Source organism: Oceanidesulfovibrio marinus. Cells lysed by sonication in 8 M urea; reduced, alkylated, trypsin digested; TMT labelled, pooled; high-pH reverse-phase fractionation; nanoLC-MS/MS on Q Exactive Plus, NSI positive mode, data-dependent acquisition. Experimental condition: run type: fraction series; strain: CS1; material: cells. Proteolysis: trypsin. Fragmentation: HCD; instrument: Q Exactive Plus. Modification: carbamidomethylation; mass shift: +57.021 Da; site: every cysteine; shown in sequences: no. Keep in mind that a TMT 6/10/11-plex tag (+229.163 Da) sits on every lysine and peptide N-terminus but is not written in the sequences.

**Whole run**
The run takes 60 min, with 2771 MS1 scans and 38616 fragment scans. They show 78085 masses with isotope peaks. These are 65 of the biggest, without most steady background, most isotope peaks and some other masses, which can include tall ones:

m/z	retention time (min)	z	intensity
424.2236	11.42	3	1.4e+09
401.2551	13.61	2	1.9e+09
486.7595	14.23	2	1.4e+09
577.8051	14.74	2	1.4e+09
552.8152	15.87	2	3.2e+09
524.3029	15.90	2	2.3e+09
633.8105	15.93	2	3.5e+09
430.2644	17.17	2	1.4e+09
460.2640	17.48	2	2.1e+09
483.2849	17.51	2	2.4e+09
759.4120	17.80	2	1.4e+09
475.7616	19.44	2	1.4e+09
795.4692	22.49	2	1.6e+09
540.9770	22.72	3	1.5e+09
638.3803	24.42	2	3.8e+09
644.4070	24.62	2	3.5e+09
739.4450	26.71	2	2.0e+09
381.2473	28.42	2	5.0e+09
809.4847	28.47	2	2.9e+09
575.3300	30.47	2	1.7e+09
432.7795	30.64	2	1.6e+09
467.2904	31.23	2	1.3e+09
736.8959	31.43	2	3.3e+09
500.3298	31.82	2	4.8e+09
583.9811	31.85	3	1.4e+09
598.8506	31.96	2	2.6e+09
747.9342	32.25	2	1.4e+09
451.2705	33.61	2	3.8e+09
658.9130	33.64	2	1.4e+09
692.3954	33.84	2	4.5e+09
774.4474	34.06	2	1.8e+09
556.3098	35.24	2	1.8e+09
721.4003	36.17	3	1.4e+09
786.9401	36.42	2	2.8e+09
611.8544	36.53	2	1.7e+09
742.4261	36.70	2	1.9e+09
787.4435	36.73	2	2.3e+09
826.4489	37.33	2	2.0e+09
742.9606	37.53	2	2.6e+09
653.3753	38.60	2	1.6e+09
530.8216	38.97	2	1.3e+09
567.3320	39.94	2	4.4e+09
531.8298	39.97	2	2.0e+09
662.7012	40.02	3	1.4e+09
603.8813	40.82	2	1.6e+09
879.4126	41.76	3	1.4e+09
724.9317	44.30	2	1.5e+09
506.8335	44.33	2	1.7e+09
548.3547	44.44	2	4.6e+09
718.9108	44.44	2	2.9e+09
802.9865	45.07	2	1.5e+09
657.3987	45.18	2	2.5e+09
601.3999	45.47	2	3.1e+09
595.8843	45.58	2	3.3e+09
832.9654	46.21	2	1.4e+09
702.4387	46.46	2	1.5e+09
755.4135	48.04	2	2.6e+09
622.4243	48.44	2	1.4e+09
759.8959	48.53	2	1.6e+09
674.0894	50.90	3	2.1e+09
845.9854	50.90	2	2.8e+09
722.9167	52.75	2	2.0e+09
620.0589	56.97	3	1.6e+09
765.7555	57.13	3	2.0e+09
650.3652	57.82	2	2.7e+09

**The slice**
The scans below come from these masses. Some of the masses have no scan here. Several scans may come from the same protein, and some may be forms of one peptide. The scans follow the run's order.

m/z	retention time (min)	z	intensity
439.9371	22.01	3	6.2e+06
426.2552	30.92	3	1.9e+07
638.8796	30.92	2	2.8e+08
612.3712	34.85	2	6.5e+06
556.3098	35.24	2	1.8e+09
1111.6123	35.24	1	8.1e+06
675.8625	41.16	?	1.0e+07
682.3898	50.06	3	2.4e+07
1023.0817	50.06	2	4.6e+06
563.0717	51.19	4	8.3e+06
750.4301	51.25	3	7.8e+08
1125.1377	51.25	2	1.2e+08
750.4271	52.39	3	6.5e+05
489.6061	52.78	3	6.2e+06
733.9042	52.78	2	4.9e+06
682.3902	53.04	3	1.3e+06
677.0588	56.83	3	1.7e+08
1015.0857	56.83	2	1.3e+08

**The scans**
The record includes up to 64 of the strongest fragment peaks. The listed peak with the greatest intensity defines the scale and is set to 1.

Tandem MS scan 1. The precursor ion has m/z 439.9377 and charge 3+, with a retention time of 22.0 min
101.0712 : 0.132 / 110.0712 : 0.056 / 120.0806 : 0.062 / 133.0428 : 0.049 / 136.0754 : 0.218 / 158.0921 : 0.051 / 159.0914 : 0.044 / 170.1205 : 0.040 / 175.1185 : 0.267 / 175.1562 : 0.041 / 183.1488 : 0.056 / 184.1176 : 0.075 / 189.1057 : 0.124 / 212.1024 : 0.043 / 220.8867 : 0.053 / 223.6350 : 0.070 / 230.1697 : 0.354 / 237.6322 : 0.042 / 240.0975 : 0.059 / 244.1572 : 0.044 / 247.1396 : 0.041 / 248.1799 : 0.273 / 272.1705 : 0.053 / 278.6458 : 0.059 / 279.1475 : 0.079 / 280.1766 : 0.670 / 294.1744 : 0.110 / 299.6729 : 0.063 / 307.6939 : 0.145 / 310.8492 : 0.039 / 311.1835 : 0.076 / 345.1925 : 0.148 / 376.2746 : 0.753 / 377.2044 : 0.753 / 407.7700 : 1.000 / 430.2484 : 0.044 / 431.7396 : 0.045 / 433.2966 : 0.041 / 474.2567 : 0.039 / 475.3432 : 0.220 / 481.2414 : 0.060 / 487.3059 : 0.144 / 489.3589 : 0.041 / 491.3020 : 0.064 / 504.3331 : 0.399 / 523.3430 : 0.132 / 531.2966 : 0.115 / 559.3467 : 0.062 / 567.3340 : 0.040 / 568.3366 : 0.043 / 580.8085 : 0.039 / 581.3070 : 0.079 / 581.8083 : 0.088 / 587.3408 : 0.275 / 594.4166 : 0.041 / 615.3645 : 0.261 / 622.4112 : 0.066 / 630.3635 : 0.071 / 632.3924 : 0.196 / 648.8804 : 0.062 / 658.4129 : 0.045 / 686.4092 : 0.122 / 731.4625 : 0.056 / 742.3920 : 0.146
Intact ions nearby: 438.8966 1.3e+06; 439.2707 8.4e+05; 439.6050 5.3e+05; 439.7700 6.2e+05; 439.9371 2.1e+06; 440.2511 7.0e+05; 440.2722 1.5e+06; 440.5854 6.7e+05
Peak assignments: Q immonium at 101.0712 | whole tag at 230.1697 | y2-NH3 2+ at 244.1572 | y1 at 376.2746 | b1 at 377.2044 | b2 at 474.2567 | y2-NH3 at 487.3059 | y2 at 504.3331 | b3-CH4SO at 523.3430 | a3 at 559.3467 | b3 at 587.3408 | y3-NH3 at 615.3645 | b4-CH4SO at 622.4112 | y3 at 632.3924 | a4 at 658.4129 | b4 at 686.4092 | y4 at 731.4625
Best hit: M(ox)PLVQQK
How sure: high, 99%

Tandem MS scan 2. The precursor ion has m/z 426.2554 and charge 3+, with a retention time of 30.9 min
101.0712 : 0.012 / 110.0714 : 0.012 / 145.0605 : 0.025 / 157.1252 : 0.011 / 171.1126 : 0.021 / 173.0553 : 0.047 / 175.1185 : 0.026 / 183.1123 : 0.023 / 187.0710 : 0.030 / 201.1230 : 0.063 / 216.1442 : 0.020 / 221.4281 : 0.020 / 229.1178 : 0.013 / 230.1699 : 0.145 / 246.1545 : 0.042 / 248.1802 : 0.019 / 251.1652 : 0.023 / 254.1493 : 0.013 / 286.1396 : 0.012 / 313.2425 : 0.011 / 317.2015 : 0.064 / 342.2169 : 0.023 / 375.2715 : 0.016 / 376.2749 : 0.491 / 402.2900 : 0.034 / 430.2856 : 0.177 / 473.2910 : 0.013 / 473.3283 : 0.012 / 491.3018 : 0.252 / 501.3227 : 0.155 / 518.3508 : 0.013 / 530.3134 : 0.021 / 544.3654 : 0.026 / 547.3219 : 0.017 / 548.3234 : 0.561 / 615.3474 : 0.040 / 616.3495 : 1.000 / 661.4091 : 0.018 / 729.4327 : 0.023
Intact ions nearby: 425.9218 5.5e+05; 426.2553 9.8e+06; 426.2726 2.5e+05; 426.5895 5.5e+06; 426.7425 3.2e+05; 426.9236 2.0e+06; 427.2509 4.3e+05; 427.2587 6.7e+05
Peak assignments: GD-CO internal at 145.0605 | LG internal at 171.1126 | GD internal at 173.0553 | AD internal at 187.0710 | DL-CO internal at 201.1230 | DL internal at 229.1178 | whole tag at 230.1699 | y2 2+ at 246.1545 | DLG internal at 286.1396 | b1 at 317.2015 | y1 at 376.2749 | a2 at 402.2900 | b2 at 430.2856 | y2-H2O at 473.2910 | a3 at 473.3283 | y2 at 491.3018 | b3 at 501.3227 | y3-H2O at 530.3134 | y3 at 548.3234 | b4 at 616.3495 | y4 at 661.4091 | b5 at 729.4327
Best hit: SIADLGDK
How sure: high, 99%

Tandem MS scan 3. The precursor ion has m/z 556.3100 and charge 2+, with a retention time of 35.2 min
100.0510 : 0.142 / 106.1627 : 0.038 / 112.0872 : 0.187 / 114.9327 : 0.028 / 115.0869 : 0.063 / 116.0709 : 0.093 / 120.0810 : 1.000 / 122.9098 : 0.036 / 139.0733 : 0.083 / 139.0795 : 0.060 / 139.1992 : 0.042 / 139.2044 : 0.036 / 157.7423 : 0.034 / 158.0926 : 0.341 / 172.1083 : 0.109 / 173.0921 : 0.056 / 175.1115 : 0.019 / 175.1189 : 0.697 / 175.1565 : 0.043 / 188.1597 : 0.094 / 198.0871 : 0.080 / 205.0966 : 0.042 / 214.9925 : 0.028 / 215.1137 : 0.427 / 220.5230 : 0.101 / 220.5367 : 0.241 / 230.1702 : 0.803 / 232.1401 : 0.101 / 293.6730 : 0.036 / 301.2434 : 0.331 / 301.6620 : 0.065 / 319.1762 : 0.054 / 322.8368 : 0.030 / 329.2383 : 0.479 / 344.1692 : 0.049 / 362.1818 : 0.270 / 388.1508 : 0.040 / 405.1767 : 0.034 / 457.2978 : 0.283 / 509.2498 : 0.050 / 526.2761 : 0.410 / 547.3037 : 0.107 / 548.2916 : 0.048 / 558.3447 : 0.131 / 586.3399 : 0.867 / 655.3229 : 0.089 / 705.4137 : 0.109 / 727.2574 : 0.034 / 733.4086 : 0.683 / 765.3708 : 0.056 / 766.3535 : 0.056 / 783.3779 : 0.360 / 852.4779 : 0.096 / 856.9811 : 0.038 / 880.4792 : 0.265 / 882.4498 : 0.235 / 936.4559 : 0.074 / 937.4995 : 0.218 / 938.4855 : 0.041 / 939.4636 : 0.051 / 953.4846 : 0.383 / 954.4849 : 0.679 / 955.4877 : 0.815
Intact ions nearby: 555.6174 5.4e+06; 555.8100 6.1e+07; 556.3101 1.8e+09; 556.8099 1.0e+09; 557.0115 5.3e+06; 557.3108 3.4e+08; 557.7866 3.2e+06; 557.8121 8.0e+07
Peak assignments: R-NH3 immonium at 112.0872 | F immonium at 120.0810 | y1-NH3 at 158.0926 | y1 at 175.1189 | FG internal at 205.0966 | y2-NH3 at 215.1137 | whole tag at 230.1702 | y2 at 232.1401 | a1 at 301.2434 | b1 at 329.2383 | y3-NH3 at 362.1818 | QEF internal at 405.1767 | b2 at 457.2978 | y4-NH3 at 509.2498 | y4 at 526.2761 | prec-H2O 2+ at 547.3037 | a3 at 558.3447 | b3 at 586.3399 | y5 at 655.3229 | a4 at 705.4137 | b4 at 733.4086 | y6-H2O at 765.3708 | y6-NH3 at 766.3535 | y6 at 783.3779 | a5 at 852.4779 | b5 at 880.4792 | b6 at 937.4995
Best hit: VQEFFGR
How sure: high, 99%

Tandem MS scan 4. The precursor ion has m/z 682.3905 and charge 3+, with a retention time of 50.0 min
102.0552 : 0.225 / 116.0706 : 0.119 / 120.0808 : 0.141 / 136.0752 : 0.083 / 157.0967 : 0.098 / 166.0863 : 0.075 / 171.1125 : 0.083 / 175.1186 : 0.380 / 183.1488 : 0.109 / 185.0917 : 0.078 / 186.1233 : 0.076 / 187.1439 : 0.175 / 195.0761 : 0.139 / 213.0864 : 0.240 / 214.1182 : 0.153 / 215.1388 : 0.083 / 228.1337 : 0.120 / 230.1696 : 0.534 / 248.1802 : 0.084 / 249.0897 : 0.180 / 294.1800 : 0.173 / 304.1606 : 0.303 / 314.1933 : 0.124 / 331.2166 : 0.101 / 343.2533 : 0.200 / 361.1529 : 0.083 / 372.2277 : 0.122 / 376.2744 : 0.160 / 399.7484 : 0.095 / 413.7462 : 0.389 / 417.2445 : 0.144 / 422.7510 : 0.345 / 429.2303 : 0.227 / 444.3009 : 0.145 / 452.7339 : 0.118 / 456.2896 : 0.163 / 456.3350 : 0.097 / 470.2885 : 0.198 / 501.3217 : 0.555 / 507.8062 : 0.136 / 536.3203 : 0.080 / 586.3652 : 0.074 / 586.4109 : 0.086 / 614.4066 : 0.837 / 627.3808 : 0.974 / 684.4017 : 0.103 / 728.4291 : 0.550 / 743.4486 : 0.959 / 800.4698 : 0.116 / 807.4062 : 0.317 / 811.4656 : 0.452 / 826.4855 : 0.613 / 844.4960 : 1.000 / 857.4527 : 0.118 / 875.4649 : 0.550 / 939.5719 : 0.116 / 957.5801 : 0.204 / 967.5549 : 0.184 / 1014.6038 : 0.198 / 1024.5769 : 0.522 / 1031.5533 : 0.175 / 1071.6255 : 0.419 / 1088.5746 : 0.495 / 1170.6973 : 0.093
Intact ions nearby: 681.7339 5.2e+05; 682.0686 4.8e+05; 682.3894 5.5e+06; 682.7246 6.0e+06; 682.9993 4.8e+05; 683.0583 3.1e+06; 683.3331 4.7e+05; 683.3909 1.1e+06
Peak assignments: E immonium at 102.0552 | GV internal at 157.0967 | LG internal at 171.1125 | y1 at 175.1186 | TL-CO internal at 187.1439 | GGV internal at 214.1182 | TL internal at 215.1388 | LGG internal at 228.1337 | whole tag at 230.1696 | M(ox)T internal at 249.0897 | y2 at 304.1606 | y5 2+ at 314.1933 | b1 at 331.2166 | GGVM(ox) internal at 361.1529 | y3 at 417.2445 | y7-H2O 2+ at 429.2303 | b2 at 444.3009 | b3 at 501.3217 | a4 at 586.4109 | b4 at 614.4066 | y5 at 627.3808 | y6 at 728.4291 | b5 at 743.4486 | y7-CH4SO at 811.4656 | b6-H2O at 826.4855 | b6 at 844.4960 | y7-H2O at 857.4527 | y7 at 875.4649 | b7-H2O at 939.5719 | b7 at 957.5801 | y9-CH4SO at 967.5549 | b8 at 1014.6038 | y10-CH4SO at 1024.5769 | y9 at 1031.5533 | b9 at 1071.6255 | y10 at 1088.5746 | b10 at 1170.6973
Best hit: TLGIETLGGVM(ox)TPLIER
How sure: high, 99%

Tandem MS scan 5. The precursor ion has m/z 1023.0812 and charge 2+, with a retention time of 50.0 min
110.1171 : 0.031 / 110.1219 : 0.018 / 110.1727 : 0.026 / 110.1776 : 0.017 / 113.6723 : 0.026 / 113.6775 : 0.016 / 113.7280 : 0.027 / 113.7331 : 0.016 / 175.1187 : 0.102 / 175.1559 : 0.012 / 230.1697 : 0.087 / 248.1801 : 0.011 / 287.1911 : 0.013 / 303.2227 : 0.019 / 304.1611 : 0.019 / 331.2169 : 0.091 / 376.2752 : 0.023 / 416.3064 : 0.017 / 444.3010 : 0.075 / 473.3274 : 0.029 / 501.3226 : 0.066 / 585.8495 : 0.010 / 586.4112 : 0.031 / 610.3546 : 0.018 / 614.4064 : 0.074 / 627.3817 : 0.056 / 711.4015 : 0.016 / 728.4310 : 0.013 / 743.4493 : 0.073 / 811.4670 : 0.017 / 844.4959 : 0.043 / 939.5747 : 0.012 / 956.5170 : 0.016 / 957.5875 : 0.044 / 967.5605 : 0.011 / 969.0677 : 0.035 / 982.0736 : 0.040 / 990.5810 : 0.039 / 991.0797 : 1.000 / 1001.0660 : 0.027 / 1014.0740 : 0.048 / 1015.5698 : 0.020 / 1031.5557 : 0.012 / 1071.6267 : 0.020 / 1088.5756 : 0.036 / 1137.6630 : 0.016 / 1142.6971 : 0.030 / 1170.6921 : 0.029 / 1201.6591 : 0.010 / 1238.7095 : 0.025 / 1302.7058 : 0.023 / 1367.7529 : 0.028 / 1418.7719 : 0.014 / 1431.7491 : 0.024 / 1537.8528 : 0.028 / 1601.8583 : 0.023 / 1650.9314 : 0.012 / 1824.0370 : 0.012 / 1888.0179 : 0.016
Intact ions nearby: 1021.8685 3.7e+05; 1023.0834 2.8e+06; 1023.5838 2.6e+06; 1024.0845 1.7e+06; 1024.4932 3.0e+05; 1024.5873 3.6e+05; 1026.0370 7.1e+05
The same neutral mass as scan 4, at another charge and at about the same time. Shared peaks include that scan's b9, b10, y1, y2, y5, y6, y9 and y10.
Peak assignments: y1 at 175.1187 | whole tag at 230.1697 | a1 at 303.2227 | y2 at 304.1611 | b1 at 331.2169 | a2 at 416.3064 | b2 at 444.3010 | a3 at 473.3274 | b3 at 501.3226 | a4 at 586.4112 | y5-NH3 at 610.3546 | b4 at 614.4064 | y5 at 627.3817 | y6-NH3 at 711.4015 | y6 at 728.4310 | b5 at 743.4493 | y7-CH4SO at 811.4670 | b6 at 844.4959 | b7-H2O at 939.5747 | y8-H2O at 956.5170 | b7 at 957.5875 | y9-CH4SO at 967.5605 | prec-CH4SO 2+ at 991.0797 | prec-H2O 2+ at 1014.0740 | y9 at 1031.5557 | b9 at 1071.6267 | y10 at 1088.5756 | y11-CH4SO at 1137.6630 | a10 at 1142.6971 | b10 at 1170.6921 | y11 at 1201.6591 | y12-CH4SO at 1238.7095 | y12 at 1302.7058 | y13-CH4SO at 1367.7529 | b12 at 1418.7719 | y13 at 1431.7491 | y15-CH4SO at 1537.8528 | y15 at 1601.8583 | y16-CH4SO at 1650.9314
Best hit: TLGIETLGGVM(ox)TPLIER
How sure: high, 99%

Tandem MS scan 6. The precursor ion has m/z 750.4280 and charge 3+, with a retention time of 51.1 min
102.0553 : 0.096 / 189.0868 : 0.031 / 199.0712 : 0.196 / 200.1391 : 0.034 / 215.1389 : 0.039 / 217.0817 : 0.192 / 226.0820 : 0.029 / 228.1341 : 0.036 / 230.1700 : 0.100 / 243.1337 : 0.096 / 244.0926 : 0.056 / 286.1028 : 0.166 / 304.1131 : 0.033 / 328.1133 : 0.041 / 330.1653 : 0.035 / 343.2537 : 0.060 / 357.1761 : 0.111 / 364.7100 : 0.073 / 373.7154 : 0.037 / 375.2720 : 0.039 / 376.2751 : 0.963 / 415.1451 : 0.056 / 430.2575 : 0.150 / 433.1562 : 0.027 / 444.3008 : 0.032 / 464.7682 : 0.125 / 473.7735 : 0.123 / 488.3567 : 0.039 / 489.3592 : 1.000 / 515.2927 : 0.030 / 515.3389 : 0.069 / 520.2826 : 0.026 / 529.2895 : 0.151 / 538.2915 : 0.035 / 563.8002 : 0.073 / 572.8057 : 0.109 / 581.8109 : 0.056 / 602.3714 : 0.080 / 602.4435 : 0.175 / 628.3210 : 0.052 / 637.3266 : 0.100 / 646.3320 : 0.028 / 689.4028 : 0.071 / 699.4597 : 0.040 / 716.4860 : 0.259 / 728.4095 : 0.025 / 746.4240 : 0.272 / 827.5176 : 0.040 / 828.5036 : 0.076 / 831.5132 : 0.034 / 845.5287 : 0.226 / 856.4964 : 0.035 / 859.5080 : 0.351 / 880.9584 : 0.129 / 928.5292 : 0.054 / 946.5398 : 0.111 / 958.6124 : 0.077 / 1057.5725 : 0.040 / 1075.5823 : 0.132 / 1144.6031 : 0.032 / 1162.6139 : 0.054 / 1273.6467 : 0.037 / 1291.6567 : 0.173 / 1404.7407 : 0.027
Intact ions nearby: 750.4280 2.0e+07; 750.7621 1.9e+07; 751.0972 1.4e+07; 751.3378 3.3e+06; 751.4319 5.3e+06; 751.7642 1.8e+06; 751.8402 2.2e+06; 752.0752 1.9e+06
Peak assignments: E immonium at 102.0553 | SE-CO internal at 189.0868 | SE-H2O internal at 199.0712 | NL-CO internal at 200.1391 | EI-CO internal at 215.1389 | SE internal at 217.0817 | EN-H2O internal at 226.0820 | NL internal at 228.1341 | whole tag at 230.1700 | EI internal at 243.1337 | EN internal at 244.0926 | SES-H2O internal at 286.1028 | SES internal at 304.1131 | LSE internal at 330.1653 | b1 at 343.2537 | IEN internal at 357.1761 | y1 at 376.2751 | SESE internal at 433.1562 | b2 at 444.3008 | y2 at 489.3592 | b3 at 515.3389 | b4 at 602.3714 | y3 at 602.4435 | b5 at 689.4028 | y4-NH3 at 699.4597 | y4 at 716.4860 | b6-H2O at 728.4095 | b6 at 746.4240 | y5-H2O at 827.5176 | y5-NH3 at 828.5036 | a7 at 831.5132 | y5 at 845.5287 | b7 at 859.5080 | b8-H2O at 928.5292 | b8 at 946.5398 | y6 at 958.6124 | b9-H2O at 1057.5725 | b9 at 1075.5823 | b10-H2O at 1144.6031 | b10 at 1162.6139 | b11-H2O at 1273.6467 | b11 at 1291.6567 | b12 at 1404.7407
Best hit: ITASSGLSESEIENLIK
How sure: high, 99%

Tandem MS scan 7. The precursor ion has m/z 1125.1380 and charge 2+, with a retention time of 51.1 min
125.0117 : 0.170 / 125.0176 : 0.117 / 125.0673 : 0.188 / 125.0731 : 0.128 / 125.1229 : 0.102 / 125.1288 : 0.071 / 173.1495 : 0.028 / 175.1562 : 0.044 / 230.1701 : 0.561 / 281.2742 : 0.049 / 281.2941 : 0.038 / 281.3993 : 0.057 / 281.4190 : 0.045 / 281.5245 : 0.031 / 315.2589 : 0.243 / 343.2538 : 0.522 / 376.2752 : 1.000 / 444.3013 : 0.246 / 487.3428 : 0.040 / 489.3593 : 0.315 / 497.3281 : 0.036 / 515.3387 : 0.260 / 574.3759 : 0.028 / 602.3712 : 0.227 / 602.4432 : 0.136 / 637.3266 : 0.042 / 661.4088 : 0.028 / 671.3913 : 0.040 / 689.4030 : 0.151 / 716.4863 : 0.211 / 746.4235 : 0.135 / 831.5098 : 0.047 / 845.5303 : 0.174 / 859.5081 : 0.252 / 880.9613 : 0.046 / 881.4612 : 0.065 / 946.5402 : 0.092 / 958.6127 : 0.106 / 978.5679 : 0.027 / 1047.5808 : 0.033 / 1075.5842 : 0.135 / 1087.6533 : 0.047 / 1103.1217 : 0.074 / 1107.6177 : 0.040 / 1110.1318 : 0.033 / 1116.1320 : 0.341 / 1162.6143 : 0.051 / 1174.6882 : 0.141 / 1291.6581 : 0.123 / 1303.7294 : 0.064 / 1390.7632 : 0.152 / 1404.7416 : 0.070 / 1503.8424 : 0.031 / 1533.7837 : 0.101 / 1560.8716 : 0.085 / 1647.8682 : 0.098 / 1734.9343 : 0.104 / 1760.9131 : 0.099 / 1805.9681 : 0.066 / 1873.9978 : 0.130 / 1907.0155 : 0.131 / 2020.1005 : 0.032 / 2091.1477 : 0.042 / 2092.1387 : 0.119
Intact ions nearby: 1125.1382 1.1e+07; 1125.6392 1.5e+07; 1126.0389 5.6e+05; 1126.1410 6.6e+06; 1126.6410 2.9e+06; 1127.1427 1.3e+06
The same neutral mass as scan 6, in a different charge state and at about the same time. The peaks in common include that scan's b11, b12, y1, y2, y3, y4, y5 and y6.
Peak assignments: whole tag at 230.1701 | a1 at 315.2589 | b1 at 343.2538 | y1 at 376.2752 | b2 at 444.3013 | a3 at 487.3428 | y2 at 489.3593 | b3-H2O at 497.3281 | b3 at 515.3387 | a4 at 574.3759 | b4 at 602.3712 | y3 at 602.4432 | a5 at 661.4088 | b5-H2O at 671.3913 | b5 at 689.4030 | y4 at 716.4863 | b6 at 746.4235 | a7 at 831.5098 | y5 at 845.5303 | b7 at 859.5081 | b8 at 946.5402 | y6 at 958.6127 | a9 at 1047.5808 | b9 at 1075.5842 | y7 at 1087.6533 | prec-H2O 2+ at 1116.1320 | b10 at 1162.6143 | y8 at 1174.6882 | b11 at 1291.6581 | y9 at 1303.7294 | y10 at 1390.7632 | b12 at 1404.7416 | y11 at 1503.8424 | b13 at 1533.7837 | y12 at 1560.8716 | y14 at 1734.9343 | b15 at 1760.9131 | y15 at 1805.9681 | b16 at 1873.9978 | y16 at 1907.0155
Best hit: ITASSGLSESEIENLIK
How sure: high, 99%

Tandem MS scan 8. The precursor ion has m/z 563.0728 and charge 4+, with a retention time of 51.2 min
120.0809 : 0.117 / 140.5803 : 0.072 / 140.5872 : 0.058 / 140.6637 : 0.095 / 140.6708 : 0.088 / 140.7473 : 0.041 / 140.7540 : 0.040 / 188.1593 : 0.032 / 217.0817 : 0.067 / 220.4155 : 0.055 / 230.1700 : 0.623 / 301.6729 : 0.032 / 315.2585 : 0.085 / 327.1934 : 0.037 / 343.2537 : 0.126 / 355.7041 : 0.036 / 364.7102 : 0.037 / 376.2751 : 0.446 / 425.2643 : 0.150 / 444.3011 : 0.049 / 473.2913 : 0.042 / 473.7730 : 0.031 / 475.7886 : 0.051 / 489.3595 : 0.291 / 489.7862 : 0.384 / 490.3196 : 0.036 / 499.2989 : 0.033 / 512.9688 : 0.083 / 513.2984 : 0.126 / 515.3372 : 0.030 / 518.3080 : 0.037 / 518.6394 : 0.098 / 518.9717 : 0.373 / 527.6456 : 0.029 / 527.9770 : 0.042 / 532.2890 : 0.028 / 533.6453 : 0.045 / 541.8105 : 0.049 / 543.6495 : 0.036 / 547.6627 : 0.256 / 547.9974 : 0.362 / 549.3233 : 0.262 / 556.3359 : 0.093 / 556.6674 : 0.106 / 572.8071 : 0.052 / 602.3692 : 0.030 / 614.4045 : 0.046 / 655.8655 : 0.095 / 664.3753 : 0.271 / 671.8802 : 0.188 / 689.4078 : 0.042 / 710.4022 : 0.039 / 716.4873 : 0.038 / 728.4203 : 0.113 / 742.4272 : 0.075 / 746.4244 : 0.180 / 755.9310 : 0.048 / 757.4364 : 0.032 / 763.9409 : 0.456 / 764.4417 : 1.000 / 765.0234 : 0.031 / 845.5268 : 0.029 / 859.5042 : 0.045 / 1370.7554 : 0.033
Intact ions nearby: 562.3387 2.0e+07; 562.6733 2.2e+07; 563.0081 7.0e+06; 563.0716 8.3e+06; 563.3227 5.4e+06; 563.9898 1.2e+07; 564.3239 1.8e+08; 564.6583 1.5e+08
Same neutral mass as scan 6, in a different charge state and at about the same time. Recurring here: scan 6's b4, b5, b6, b7, y1, y2, y4 and y5.
Peak assignments: whole tag at 230.1700 | a1 at 315.2585 | b1 at 343.2537 | y1 at 376.2751 | b2 at 444.3011 | y2 at 489.3595 | b3 at 515.3372 | b4 at 602.3692 | b5 at 689.4078 | y4 at 716.4873 | b6-H2O at 728.4203 | b6 at 746.4244 | y5 at 845.5268 | b7 at 859.5042
Best hit: ITASSGLSESEIENLIK
How sure: high, 99%

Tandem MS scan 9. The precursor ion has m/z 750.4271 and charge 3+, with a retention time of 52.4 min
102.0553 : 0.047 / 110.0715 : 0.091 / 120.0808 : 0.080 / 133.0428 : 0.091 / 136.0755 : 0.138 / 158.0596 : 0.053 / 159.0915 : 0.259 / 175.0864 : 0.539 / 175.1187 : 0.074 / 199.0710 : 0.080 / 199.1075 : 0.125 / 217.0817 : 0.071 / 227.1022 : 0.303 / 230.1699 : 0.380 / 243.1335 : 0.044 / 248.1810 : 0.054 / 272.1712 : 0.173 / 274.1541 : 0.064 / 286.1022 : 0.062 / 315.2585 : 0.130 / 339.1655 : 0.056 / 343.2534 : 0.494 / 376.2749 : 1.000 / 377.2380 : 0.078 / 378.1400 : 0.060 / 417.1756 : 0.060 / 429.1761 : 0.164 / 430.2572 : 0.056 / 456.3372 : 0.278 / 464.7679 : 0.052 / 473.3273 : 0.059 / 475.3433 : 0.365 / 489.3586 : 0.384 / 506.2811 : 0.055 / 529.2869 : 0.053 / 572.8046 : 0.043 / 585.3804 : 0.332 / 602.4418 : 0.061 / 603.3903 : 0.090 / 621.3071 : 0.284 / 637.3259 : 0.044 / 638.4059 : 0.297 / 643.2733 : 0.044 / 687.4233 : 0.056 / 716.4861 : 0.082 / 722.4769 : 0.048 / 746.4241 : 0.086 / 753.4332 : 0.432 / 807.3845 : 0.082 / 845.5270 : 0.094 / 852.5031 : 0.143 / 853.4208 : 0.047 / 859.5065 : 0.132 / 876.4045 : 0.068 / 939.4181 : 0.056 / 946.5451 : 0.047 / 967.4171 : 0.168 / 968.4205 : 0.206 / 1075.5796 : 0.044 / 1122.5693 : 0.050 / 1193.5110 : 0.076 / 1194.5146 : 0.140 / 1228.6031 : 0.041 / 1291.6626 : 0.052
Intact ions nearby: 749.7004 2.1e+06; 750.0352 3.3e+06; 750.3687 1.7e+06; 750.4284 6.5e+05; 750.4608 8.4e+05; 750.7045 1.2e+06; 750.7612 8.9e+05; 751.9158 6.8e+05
The same neutral mass as scan 7, in a different charge state. Recurring here: that scan's b8, b9, b11, y1, y2, y3, y4 and y5.
Peak assignments: E immonium at 102.0553 | whole tag at 230.1699 | a1 at 315.2585 | b1 at 343.2534 | y1 at 376.2749 | y2 at 489.3586 | y3 at 602.4418 | y4 at 716.4861 | b6 at 746.4241 | y5 at 845.5270 | b7 at 859.5065 | b8 at 946.5451 | b9 at 1075.5796 | b11 at 1291.6626
Best hit: ITASSGLSESEIENLIK
How sure: high, 99%

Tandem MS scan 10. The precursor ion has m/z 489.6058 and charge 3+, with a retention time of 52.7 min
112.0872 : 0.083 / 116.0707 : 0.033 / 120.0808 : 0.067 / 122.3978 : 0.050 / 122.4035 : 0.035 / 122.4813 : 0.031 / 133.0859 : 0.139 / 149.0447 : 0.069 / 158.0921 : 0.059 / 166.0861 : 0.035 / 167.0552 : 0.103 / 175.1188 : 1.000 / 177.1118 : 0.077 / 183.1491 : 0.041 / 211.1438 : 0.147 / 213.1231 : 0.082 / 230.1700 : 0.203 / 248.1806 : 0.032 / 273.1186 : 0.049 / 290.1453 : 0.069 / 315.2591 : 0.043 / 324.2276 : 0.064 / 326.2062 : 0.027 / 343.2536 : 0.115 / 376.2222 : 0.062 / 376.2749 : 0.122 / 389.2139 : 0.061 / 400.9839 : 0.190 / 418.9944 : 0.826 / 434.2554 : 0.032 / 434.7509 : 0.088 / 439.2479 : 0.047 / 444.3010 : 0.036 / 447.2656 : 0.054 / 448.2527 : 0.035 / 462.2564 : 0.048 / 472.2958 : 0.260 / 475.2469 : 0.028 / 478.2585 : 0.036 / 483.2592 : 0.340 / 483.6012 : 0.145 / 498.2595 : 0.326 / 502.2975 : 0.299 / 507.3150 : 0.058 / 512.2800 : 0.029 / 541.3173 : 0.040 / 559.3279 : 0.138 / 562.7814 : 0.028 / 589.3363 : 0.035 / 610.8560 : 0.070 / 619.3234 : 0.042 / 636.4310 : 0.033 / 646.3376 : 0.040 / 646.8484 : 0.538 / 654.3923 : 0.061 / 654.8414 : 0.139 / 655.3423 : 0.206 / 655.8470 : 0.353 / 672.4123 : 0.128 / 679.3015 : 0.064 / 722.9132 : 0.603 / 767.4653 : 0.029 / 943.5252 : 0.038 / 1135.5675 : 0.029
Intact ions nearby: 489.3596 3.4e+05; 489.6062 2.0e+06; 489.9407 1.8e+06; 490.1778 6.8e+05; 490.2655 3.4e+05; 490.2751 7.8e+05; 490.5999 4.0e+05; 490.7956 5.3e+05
Peak assignments: R-NH3 immonium at 112.0872 | y1-NH3 at 158.0921 | y1 at 175.1188 | whole tag at 230.1700 | y2-NH3 at 273.1186 | y2 at 290.1453 | a1 at 315.2591 | b1 at 343.2536 | y3 at 389.2139 | a2 at 444.3010 | b2 at 472.2958 | prec-H2O 3+ at 483.6012 | y9 2+ at 498.2595 | y4 at 502.2975 | b3-H2O at 541.3173 | b3 at 559.3279 | y10 2+ at 562.7814 | b4 at 672.4123 | y6-NH3 at 679.3015
Best hit: LESLVGDLVDR with a sodium ion in place of a proton (+21.982 Da) (unlocalised)
How sure: fairly high, 90%

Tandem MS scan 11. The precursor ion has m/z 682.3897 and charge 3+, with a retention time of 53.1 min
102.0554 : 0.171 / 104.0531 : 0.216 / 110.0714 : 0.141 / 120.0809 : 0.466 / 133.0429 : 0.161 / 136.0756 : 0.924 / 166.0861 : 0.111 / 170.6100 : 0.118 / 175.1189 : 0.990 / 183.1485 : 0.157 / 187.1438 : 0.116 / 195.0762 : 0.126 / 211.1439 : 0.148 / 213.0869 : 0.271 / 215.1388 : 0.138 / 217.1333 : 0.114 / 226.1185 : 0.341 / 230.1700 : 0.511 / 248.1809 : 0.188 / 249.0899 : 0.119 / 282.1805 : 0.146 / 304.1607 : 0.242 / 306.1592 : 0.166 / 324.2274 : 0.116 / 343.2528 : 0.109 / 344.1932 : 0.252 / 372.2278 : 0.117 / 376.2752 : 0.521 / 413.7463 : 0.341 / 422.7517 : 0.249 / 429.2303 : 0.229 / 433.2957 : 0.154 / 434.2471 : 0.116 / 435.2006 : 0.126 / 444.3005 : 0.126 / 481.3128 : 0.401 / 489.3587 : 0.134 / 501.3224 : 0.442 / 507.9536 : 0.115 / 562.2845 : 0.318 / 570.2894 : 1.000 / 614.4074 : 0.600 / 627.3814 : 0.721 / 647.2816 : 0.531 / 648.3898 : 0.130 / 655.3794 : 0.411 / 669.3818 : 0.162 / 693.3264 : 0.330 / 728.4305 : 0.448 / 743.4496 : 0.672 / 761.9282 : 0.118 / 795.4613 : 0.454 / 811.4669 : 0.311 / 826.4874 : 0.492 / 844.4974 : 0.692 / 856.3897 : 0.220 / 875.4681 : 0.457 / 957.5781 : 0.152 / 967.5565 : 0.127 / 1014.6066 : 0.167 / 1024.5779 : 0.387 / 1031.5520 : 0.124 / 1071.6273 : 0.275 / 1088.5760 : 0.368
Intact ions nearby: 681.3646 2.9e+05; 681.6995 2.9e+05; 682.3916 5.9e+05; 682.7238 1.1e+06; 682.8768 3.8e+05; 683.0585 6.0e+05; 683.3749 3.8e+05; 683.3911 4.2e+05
The same neutral mass as scan 5, in a different charge state, but 3 min later. Recurring here: scan 5's b7, b9, y1, y2, y5, y6, y9 and y10.
Peak assignments: E immonium at 102.0554 | M immonium at 104.0531 | y1 at 175.1189 | whole tag at 230.1700 | y2 at 304.1607 | PLI internal at 324.2274 | y7-H2O 2+ at 429.2303 | b2 at 444.3005 | b3 at 501.3224 | b4 at 614.4074 | y5 at 627.3814 | y6 at 728.4305 | b5 at 743.4496 | y7-CH4SO at 811.4669 | b6-H2O at 826.4874 | b6 at 844.4974 | y7 at 875.4681 | b7 at 957.5781 | y9-CH4SO at 967.5565 | b8 at 1014.6066 | y10-CH4SO at 1024.5779 | y9 at 1031.5520 | b9 at 1071.6273 | y10 at 1088.5760
Best hit: TLGIETLGGVM(ox)TPLIER
How sure: high, 99%

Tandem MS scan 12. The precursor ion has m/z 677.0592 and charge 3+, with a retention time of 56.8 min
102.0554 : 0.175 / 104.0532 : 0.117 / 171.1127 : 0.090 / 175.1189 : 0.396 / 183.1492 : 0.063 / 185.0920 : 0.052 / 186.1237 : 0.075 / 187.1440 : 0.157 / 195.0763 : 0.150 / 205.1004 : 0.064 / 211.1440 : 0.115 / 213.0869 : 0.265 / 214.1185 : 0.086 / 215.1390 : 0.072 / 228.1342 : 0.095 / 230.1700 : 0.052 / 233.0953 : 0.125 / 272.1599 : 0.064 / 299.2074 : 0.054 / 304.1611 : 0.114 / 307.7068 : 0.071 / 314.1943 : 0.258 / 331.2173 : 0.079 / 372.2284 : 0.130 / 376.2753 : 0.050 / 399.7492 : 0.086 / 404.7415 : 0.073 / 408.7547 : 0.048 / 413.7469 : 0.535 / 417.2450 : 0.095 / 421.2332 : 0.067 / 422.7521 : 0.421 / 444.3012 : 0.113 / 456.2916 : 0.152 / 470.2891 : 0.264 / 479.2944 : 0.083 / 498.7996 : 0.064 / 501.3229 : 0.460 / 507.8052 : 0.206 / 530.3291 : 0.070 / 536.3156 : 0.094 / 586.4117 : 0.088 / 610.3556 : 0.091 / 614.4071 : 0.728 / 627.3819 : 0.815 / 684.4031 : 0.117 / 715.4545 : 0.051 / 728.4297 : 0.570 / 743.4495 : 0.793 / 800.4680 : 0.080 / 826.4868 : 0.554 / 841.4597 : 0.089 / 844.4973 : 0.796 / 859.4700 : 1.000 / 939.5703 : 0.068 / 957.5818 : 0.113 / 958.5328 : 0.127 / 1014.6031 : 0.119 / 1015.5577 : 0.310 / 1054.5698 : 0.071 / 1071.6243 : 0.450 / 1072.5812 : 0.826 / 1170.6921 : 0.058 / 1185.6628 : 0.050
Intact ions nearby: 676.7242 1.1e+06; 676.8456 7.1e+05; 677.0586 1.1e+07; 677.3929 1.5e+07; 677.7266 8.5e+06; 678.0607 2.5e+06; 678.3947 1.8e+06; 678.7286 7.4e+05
Against scan 11, the neutral mass is about 15.99 Da lighter. Recurring here: that scan's b6, b7, b8, b9, y1, y2, y5 and y6. Shifted by that mass: that scan's y7 to 859.4700, y9 to 1015.5577, y10 to 1072.5812.
Peak assignments: E immonium at 102.0554 | M immonium at 104.0532 | LG internal at 171.1127 | y1 at 175.1189 | PL-CO internal at 183.1492 | TL-CO internal at 187.1440 | MT-CO internal at 205.1004 | PL internal at 211.1440 | GGV internal at 214.1185 | TL internal at 215.1390 | LGG internal at 228.1342 | whole tag at 230.1700 | MT internal at 233.0953 | TLG internal at 272.1599 | y2 at 304.1611 | y5 2+ at 314.1943 | b1 at 331.2173 | y3 at 417.2450 | y7-H2O 2+ at 421.2332 | b2 at 444.3012 | b3 at 501.3229 | y4 at 530.3291 | a4 at 586.4117 | y5-NH3 at 610.3556 | b4 at 614.4071 | y5 at 627.3819 | a5 at 715.4545 | y6 at 728.4297 | b5 at 743.4495 | b6-H2O at 826.4868 | y7-H2O at 841.4597 | b6 at 844.4973 | y7 at 859.4700 | b7-H2O at 939.5703 | b7 at 957.5818 | y8 at 958.5328 | b8 at 1014.6031 | y9 at 1015.5577 | y10-H2O at 1054.5698 | b9 at 1071.6243 | y10 at 1072.5812 | b10 at 1170.6921 | y11 at 1185.6628
Best hit: TLGIETLGGVMTPLIER
How sure: high, 99%

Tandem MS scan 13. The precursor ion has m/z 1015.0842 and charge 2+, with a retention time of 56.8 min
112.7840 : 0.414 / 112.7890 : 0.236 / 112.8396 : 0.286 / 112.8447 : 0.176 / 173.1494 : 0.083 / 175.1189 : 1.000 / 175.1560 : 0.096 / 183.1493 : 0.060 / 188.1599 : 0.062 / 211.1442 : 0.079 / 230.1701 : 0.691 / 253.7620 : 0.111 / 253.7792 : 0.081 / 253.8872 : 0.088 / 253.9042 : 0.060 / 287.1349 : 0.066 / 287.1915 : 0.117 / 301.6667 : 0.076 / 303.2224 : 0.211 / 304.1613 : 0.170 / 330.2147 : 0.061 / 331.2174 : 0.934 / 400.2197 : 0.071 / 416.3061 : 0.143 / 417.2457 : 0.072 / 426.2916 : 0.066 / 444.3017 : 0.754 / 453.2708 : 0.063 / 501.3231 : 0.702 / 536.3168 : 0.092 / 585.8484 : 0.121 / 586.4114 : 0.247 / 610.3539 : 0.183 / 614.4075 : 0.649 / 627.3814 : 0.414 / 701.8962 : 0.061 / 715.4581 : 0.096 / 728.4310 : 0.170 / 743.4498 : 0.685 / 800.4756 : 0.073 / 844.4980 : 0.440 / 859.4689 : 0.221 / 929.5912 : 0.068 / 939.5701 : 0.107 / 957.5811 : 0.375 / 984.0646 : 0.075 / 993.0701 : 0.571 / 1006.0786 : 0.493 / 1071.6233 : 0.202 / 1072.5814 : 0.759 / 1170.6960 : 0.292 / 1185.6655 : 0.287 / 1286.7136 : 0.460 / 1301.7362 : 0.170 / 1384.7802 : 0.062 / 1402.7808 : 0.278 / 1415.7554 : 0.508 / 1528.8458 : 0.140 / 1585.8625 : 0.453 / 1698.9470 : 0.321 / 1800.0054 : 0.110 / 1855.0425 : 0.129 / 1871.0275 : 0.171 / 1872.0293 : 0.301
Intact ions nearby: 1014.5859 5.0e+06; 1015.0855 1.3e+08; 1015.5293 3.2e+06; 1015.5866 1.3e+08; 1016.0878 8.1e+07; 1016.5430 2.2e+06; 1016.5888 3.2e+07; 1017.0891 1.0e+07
Same neutral mass as scan 12, in a different charge state and at about the same time. Shared peaks include that scan's y1, y2, y3, y5, y6, y7, y10 and y11.
Peak assignments: y1 at 175.1189 | PL-CO internal at 183.1493 | PL internal at 211.1442 | whole tag at 230.1701 | y2-NH3 at 287.1349 | a1 at 303.2224 | y2 at 304.1613 | b1 at 331.2174 | y3-NH3 at 400.2197 | a2 at 416.3061 | y3 at 417.2457 | b2-H2O at 426.2916 | b2 at 444.3017 | PLIE internal at 453.2708 | b3 at 501.3231 | a4 at 586.4114 | y5-NH3 at 610.3539 | b4 at 614.4075 | y5 at 627.3814 | a5 at 715.4581 | y6 at 728.4310 | b5 at 743.4498 | b6 at 844.4980 | y7 at 859.4689 | a7 at 929.5912 | b7-H2O at 939.5701 | b7 at 957.5811 | prec-H2O 2+ at 1006.0786 | b9 at 1071.6233 | y10 at 1072.5814 | b10 at 1170.6960 | y11 at 1185.6655 | y12 at 1286.7136 | b11 at 1301.7362 | b12-H2O at 1384.7802 | b12 at 1402.7808 | y13 at 1415.7554 | y14 at 1528.8458 | y15 at 1585.8625 | y16 at 1698.9470 | b16 at 1855.0425
Best hit: TLGIETLGGVMTPLIER
How sure: high, 99%

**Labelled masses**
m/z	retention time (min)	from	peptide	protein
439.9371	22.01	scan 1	M(ox)PLVQQK	dnaK
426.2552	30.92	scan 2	SIADLGDK	dnaK
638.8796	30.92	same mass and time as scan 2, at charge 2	SIADLGDK	dnaK
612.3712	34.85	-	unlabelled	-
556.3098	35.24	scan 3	VQEFFGR	dnaK
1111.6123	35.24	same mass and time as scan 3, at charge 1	VQEFFGR	dnaK
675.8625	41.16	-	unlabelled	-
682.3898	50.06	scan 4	TLGIETLGGVM(ox)TPLIER	dnaK
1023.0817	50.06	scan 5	TLGIETLGGVM(ox)TPLIER	dnaK
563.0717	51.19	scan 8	ITASSGLSESEIENLIK	dnaK
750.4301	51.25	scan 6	ITASSGLSESEIENLIK	dnaK
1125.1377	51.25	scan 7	ITASSGLSESEIENLIK	dnaK
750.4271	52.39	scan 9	ITASSGLSESEIENLIK	dnaK
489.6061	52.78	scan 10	LESLVGDLVDR with a sodium ion in place of a proton (+21.982 Da) (unlocalised)	dnaK
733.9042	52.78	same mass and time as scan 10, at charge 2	LESLVGDLVDR, carrying a sodium ion in place of a proton (+21.982 Da) at an undetermined site	dnaK
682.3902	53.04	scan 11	TLGIETLGGVM(ox)TPLIER	dnaK
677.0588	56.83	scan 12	TLGIETLGGVMTPLIER	dnaK
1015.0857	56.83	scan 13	TLGIETLGGVMTPLIER	dnaK

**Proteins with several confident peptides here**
- Scans 1, 2, 3, 4, 5, 6, 7, 8, 9, 10, 11, 12 and 13: 6 peptides of Chaperone protein DnaK (dnaK, A0A6P1ZEN0). These scans cover residues 299-309, 340-353, 392-408, 495-511 and 543-550 of its 638 residues.